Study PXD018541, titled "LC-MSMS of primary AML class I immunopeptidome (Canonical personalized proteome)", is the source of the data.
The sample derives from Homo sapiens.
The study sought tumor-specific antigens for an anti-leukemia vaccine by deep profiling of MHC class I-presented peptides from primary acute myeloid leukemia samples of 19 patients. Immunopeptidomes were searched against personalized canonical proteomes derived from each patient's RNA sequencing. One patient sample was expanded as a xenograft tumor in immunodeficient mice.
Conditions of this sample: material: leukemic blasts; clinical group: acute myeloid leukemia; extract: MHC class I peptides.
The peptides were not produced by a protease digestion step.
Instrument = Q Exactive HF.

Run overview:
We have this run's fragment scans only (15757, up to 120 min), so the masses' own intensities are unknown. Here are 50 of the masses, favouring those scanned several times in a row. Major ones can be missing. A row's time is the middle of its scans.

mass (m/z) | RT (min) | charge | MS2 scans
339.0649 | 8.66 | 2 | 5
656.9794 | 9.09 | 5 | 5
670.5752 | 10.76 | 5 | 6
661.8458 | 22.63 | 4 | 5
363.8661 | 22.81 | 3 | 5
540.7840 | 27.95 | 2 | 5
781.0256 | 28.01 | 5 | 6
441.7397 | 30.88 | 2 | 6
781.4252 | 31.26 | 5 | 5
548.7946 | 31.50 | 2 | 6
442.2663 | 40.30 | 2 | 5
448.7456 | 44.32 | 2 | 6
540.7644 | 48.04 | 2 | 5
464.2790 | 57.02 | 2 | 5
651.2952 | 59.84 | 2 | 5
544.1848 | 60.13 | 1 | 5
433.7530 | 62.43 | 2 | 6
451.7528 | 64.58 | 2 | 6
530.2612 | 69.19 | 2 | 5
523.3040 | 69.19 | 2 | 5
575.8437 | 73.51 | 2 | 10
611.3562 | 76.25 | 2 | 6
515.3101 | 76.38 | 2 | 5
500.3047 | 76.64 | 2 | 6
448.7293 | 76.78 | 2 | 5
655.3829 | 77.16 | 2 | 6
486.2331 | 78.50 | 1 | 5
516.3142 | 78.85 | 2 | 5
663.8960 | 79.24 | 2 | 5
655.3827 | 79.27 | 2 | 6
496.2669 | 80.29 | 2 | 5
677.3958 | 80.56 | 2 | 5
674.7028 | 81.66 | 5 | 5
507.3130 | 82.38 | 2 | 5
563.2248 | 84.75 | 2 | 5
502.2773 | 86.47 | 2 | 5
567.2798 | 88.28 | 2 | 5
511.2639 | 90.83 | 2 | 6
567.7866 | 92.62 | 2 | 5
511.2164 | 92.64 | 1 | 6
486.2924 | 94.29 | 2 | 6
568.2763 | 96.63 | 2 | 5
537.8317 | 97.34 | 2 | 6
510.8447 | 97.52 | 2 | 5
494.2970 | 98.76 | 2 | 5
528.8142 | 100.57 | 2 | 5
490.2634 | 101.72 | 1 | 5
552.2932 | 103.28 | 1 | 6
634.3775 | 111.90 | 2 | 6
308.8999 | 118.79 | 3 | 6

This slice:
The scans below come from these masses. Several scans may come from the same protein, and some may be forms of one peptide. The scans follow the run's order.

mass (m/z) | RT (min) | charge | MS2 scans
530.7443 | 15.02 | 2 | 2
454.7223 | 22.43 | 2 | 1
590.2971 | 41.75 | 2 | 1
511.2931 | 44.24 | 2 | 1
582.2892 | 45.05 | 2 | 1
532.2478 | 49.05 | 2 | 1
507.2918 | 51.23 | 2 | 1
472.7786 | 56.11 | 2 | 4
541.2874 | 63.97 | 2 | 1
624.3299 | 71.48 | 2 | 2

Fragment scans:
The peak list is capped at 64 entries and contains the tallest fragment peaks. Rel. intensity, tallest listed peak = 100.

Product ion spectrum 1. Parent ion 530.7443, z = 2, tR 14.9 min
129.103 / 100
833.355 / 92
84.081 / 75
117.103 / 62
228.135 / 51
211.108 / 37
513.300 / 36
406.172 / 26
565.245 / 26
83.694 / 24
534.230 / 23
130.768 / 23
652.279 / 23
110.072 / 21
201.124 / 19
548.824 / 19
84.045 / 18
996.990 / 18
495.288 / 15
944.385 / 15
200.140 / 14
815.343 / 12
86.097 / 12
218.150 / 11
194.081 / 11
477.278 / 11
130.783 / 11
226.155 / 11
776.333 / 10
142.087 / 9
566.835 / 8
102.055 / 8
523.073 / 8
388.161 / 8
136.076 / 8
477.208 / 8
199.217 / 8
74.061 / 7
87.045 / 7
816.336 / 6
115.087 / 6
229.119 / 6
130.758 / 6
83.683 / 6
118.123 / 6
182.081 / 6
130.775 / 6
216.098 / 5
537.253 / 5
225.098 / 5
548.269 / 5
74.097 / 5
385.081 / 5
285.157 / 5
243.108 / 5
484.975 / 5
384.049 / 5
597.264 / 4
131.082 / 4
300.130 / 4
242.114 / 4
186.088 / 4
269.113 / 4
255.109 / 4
Peptide call: VQGGGQGAHSY (very strong)
Protein: Retinoic acid-induced protein 1 (RAI1, Q7Z5J4)
Fragment annotation: imm(Q-NH3) = 84.045, imm(H) = 110.072, imm(Y) = 136.076, y1 = 182.081, a2 = 200.140, b2-NH3 = 211.108, b2 = 228.135, int. QGG = 243.108, y2 = 269.113, b3 = 285.157, int. QGGG = 300.130, y3-H2O = 388.161, y3 = 406.172, y4 = 477.208, y5 = 534.230, y8 = 776.333, y9-H2O = 815.343, y9-NH3 = 816.336, y9 = 833.355, y10-NH3 = 944.385

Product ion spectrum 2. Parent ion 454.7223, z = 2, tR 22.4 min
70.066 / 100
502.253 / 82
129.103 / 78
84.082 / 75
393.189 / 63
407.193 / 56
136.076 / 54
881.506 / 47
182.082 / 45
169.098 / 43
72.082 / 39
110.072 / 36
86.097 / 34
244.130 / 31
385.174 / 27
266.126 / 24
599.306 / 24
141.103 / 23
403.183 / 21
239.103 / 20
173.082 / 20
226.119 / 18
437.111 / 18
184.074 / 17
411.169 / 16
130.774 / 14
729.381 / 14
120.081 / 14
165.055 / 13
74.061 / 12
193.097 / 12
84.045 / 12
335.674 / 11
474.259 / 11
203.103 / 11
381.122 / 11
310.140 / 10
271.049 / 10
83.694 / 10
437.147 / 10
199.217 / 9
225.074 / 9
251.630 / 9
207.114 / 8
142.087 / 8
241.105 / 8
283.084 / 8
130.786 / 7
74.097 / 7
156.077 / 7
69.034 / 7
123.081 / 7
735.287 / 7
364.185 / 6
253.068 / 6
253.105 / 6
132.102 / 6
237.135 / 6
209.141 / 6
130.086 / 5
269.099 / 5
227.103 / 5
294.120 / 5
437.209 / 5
Peptide call: HQHVPAGY (very strong)
Protein: Ankyrin repeat domain-containing protein 17 (ANKRD17, O75179)
Fragment annotation: imm(P) = 70.066, imm(V) = 72.082, imm(Q-NH3) = 84.045, imm(H) = 110.072, imm(Y) = 136.076, int. PA-CO = 141.103, int. PA = 169.098, y1 = 182.082, int. HV-CO = 209.141, int. PAG = 226.119, int. HV = 237.135, y2 = 239.103, b4++ = 251.630, b2 = 266.126, y3 = 310.140, b6++ = 335.674, b7++ = 364.185, b3-H2O = 385.174, b3 = 403.183, y4 = 407.193, a4 = 474.259, b4 = 502.253, b5 = 599.306

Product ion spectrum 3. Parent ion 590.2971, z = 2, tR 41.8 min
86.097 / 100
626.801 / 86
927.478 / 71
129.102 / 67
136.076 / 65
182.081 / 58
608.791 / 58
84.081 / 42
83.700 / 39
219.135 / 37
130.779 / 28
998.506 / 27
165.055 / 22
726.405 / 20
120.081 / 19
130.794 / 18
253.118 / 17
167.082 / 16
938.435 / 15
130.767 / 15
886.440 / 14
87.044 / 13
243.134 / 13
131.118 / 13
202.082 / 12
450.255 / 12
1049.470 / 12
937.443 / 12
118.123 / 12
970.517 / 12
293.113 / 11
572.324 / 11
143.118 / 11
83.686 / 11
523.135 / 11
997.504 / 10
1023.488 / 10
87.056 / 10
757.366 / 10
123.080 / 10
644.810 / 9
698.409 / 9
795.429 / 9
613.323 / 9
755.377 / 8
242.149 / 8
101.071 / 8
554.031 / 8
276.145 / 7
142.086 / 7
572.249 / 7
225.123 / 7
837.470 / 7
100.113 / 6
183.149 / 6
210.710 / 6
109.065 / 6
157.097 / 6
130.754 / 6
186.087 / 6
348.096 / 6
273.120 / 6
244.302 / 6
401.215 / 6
Peptide call: GVHRYLSNAY (very strong)
Protein: Chloride intracellular channel protein 1 (CLIC1, O00299)
Fragment annotation: imm(L/I) = 86.097, imm(N) = 87.056, a2 = 129.102, imm(Y) = 136.076, b2 = 157.097, y1 = 182.081, int. NA = 186.087, int. SN = 202.082, y2 = 253.118, int. SNA = 273.120, b3-H2O = 276.145, b4 = 450.255, b5 = 613.323, a6 = 698.409, b6 = 726.405, b7-H2O = 795.429, y7 = 886.440, b8 = 927.478, a9 = 970.517, b9 = 998.506, y8 = 1023.488

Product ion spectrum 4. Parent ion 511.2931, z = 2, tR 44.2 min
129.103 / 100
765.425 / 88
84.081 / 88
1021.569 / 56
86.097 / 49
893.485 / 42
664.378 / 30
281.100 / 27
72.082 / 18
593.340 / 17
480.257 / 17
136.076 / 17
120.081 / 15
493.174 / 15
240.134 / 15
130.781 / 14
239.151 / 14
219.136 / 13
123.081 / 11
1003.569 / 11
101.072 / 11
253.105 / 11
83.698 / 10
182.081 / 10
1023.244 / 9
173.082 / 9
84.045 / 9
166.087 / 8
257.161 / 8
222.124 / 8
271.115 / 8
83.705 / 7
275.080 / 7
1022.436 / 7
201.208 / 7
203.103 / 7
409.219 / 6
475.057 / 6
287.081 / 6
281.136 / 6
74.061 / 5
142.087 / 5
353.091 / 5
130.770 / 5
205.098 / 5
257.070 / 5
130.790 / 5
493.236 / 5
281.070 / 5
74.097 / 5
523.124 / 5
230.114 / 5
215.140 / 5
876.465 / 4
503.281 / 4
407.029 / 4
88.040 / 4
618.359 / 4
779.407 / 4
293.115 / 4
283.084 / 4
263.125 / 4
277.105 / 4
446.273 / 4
Peptide call: KQTALASRF (very strong)
Protein: Eukaryotic translation initiation factor 3 subunit C-like protein (EIF3CL, B5ME19) (or a close relative)
Fragment annotation: imm(T) = 74.061, imm(Q-NH3) = 84.045, imm(K-NH3) = 84.081, imm(L/I) = 86.097, imm(Q) = 101.072, imm(F) = 120.081, y1 = 166.087, b2-H2O = 239.151, b2-NH3 = 240.134, b2 = 257.161, y3 = 409.219, y4 = 480.257, y5 = 593.340, y6 = 664.378, y7 = 765.425, y8-NH3 = 876.465, y8 = 893.485

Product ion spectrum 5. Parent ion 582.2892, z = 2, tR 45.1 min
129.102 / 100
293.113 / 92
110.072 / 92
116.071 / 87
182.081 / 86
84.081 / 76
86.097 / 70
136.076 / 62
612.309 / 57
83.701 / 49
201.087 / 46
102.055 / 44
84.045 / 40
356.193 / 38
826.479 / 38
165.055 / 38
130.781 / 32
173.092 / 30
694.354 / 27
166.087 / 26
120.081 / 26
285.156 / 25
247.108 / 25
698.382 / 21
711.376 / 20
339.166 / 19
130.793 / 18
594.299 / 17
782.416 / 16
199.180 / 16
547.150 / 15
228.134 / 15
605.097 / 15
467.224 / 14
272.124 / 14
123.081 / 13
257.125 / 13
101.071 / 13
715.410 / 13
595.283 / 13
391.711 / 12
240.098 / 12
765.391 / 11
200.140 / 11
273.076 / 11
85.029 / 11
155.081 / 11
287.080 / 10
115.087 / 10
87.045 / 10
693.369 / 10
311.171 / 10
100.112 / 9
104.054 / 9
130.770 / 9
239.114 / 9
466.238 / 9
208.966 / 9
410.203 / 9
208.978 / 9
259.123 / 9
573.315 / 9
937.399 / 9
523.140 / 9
Peptide call: QQVQQVAAEY (very strong)
Protein: Probable ATP-dependent RNA helicase DDX5 (DDX5, P17844)
Fragment annotation: imm(E-H2O) = 84.045, a1 = 101.071, imm(E) = 102.055, imm(Y) = 136.076, y1 = 182.081, b2-H2O = 239.114, b2-NH3 = 240.098, b2 = 257.125, int. AAE = 272.124, y2-H2O = 293.113, b3-NH3 = 339.166, b3 = 356.193, b4-H2O = 466.238, b4-NH3 = 467.224, b5-H2O = 594.299, b5-NH3 = 595.283, b5 = 612.309, b6-H2O = 693.369, b6-NH3 = 694.354, b6 = 711.376, b7-NH3 = 765.391, b7 = 782.416

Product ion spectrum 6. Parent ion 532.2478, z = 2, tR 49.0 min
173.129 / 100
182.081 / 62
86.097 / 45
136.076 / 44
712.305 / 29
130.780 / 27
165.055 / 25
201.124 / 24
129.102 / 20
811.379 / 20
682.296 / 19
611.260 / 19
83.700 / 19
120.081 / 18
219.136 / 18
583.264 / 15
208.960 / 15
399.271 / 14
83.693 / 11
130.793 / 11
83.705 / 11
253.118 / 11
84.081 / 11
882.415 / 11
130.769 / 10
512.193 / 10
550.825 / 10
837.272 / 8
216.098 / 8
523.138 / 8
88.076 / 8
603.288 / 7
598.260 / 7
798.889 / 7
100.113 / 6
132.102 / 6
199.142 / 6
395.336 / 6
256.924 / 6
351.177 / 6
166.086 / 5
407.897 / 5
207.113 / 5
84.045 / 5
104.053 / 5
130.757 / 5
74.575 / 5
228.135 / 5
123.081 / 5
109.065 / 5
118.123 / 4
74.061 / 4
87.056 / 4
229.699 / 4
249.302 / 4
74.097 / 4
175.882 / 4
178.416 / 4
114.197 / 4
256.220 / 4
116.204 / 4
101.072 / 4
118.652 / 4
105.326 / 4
Peptide call: SIMEHNVAY (very strong)
Protein: Protein kinase C beta type (PRKCB, P05771)
Fragment annotation: imm(E-H2O) = 84.045, imm(L/I) = 86.097, imm(N) = 87.056, imm(M) = 104.053, imm(Y) = 136.076, a2 = 173.129, y1 = 182.081, b2 = 201.124, y2 = 253.118, int. HNV = 351.177, int. MEHN = 512.193, b5 = 598.260, y5 = 603.288, b6 = 712.305, b7 = 811.379, b8 = 882.415

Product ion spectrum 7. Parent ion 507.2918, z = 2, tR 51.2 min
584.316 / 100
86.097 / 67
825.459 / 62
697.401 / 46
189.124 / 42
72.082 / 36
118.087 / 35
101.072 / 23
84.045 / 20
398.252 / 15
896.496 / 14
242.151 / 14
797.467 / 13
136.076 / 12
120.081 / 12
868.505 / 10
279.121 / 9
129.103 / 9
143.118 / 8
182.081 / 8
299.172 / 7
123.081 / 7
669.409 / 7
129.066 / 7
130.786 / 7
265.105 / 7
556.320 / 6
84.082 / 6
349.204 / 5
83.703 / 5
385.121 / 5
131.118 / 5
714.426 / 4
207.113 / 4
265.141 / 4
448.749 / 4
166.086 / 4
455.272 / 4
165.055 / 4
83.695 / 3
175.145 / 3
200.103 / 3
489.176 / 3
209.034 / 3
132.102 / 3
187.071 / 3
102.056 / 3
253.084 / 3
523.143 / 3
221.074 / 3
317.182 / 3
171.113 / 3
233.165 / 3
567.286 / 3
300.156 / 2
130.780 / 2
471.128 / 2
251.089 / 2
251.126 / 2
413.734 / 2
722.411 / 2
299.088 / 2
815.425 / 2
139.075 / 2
Peptide call: RLQGELQAV (very strong)
Protein: Protein orai-3 (ORAI3, Q9BRQ5)
Fragment annotation: imm(V) = 72.082, imm(E-H2O) = 84.045, imm(L/I) = 86.097, imm(Q) = 101.072, imm(E) = 102.056, y1 = 118.087, y2-H2O = 171.113, int. GE = 187.071, y2 = 189.124, int. QA = 200.103, int. LQ = 242.151, y3-H2O = 299.172, y3-NH3 = 300.156, y3 = 317.182, b6++ = 349.204, b3 = 398.252, b8++ = 448.749, b4 = 455.272, a5 = 556.320, b5-NH3 = 567.286, b5 = 584.316, a6 = 669.409, b6 = 697.401, a7 = 797.467, b7 = 825.459, a8 = 868.505, b8 = 896.496

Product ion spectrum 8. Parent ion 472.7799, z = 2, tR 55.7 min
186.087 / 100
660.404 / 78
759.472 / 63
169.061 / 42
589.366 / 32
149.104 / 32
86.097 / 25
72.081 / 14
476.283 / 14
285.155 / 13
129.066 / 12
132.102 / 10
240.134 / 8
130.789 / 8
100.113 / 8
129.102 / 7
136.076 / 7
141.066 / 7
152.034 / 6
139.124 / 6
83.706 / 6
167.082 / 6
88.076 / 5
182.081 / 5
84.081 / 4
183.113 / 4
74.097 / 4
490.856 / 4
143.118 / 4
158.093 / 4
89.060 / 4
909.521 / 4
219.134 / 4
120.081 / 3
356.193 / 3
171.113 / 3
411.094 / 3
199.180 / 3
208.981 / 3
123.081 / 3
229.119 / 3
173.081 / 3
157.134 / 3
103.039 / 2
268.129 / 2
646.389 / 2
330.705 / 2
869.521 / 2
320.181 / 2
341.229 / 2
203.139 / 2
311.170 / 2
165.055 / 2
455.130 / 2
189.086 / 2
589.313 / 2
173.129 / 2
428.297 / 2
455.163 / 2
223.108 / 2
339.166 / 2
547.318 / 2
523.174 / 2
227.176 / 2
Peptide call: GQVALRTSL (very strong)
Protein: Nicastrin (NCSTN, Q92542)
Fragment annotation: imm(V) = 72.081, imm(L/I) = 86.097, y1 = 132.102, int. VA-CO = 143.118, a2 = 158.093, b2-NH3 = 169.061, int. VA = 171.113, b2 = 186.087, int. TS = 189.086, y2 = 219.134, b3-NH3 = 268.129, b3 = 285.155, y3 = 320.181, y6++ = 330.705, b4-NH3 = 339.166, int. ALR = 341.229, b4 = 356.193, y4 = 476.283, y5 = 589.366, y6 = 660.404, y7 = 759.472, y8-H2O = 869.521

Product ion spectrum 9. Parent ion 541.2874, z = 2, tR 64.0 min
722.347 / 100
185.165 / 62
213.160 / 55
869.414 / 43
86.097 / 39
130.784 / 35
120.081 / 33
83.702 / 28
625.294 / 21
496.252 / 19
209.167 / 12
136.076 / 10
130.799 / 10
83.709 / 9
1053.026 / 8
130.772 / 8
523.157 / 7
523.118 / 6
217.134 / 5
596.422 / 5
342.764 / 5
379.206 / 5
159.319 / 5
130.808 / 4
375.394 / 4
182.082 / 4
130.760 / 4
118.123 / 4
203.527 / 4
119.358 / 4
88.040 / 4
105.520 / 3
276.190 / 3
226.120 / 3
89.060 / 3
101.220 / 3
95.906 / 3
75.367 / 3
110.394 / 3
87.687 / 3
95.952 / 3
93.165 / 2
Peptide call: VIFPEGTRY (very strong)
Protein: 1-acyl-sn-glycerol-3-phosphate acyltransferase epsilon (AGPAT5, Q9NUQ2)
Fragment annotation: imm(L/I) = 86.097, imm(F) = 120.081, imm(Y) = 136.076, y1 = 182.082, a2 = 185.165, b2 = 213.160, y4 = 496.252, y5 = 625.294, y6 = 722.347, y7 = 869.414

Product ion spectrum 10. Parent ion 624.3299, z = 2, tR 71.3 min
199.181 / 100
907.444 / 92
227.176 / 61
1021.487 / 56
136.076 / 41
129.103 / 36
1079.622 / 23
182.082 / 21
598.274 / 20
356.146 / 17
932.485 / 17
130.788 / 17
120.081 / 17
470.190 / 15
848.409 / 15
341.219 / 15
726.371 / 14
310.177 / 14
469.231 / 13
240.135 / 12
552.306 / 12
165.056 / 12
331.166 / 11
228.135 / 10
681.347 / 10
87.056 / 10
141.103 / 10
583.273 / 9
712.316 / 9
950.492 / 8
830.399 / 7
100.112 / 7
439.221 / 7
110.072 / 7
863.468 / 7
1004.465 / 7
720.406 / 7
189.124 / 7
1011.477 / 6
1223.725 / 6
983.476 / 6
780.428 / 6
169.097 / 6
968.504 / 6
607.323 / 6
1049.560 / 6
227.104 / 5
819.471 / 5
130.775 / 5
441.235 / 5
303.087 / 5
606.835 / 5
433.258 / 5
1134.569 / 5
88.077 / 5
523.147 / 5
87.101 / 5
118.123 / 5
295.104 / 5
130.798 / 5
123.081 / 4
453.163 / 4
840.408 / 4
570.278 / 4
Peptide call: ILNPEEIEKY (very strong)
Protein: Proteasome subunit alpha type-7 (PSMA7, O14818)
Fragment annotation: imm(N) = 87.056, imm(Y) = 136.076, y1 = 182.082, a2 = 199.181, int. PE = 227.104, b2 = 227.176, int. LN = 228.135, y2 = 310.177, b3 = 341.219, int. PEE = 356.146, y3 = 439.221, int. PEEI = 469.231, int. NPEE = 470.190, y4 = 552.306, int. PEEIE = 598.274, y5 = 681.347, int. PEEIEK = 726.371, y7 = 907.444, y8-NH3 = 1004.465, y8 = 1021.487, b9-NH3 = 1049.560, y9 = 1134.569

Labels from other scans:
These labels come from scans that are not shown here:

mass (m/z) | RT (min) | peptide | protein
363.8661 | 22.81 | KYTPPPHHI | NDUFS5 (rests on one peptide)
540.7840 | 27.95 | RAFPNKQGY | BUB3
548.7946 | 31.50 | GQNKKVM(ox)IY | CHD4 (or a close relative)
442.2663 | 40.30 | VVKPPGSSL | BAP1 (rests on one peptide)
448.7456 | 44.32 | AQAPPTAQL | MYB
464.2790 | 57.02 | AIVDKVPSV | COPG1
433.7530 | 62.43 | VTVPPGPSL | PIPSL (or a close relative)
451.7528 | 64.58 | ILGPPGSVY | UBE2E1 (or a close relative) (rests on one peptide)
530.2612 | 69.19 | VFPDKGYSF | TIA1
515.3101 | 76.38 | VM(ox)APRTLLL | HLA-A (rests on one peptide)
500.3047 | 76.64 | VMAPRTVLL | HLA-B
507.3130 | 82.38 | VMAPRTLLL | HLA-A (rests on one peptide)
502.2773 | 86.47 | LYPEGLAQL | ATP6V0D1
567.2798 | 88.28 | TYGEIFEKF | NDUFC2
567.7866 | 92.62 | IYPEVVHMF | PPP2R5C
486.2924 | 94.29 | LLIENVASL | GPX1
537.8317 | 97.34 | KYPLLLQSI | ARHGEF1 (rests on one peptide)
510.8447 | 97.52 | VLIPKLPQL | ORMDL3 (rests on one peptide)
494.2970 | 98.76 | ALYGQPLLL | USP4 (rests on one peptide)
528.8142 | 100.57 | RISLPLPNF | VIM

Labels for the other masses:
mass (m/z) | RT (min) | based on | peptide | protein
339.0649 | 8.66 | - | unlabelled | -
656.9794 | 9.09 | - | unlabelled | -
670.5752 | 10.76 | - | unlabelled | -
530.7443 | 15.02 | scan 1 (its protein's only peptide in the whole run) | VQGGGQGAHSY | RAI1 (rests on one peptide)
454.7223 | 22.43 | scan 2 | HQHVPAGY | ANKRD17
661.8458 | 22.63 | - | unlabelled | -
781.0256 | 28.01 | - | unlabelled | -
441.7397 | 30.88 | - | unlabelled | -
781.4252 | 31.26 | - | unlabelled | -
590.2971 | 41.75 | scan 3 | GVHRYLSNAY | CLIC1
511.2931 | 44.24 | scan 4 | KQTALASRF | EIF3CL (or a close relative)
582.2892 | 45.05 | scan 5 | QQVQQVAAEY | DDX5
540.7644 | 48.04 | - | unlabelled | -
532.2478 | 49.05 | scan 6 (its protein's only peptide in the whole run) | SIMEHNVAY | PRKCB (rests on one peptide)
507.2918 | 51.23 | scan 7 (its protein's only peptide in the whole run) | RLQGELQAV | ORAI3 (rests on one peptide)
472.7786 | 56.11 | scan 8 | GQVALRTSL | NCSTN
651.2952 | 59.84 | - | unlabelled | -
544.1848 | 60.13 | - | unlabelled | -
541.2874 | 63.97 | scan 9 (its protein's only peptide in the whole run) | VIFPEGTRY | AGPAT5 (rests on one peptide)
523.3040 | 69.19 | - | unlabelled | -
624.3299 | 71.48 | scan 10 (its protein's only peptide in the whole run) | ILNPEEIEKY | PSMA7 (rests on one peptide)
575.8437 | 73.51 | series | likely an ethoxylated polymer, in a series 44.026 Da apart in neutral mass | -
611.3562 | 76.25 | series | likely an ethoxylated polymer, in a series 44.026 Da apart in neutral mass | -
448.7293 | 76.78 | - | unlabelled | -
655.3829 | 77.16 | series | likely an ethoxylated polymer, in a series 44.026 Da apart in neutral mass | -
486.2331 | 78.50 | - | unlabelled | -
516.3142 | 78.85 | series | likely an ethoxylated polymer, in a series 44.026 Da apart in neutral mass | -
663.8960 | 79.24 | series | likely an ethoxylated polymer, in a series 44.026 Da apart in neutral mass | -
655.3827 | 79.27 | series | likely an ethoxylated polymer, in a series 44.026 Da apart in neutral mass | -
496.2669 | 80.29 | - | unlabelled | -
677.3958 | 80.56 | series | likely an ethoxylated polymer, in a series 44.026 Da apart in neutral mass | -
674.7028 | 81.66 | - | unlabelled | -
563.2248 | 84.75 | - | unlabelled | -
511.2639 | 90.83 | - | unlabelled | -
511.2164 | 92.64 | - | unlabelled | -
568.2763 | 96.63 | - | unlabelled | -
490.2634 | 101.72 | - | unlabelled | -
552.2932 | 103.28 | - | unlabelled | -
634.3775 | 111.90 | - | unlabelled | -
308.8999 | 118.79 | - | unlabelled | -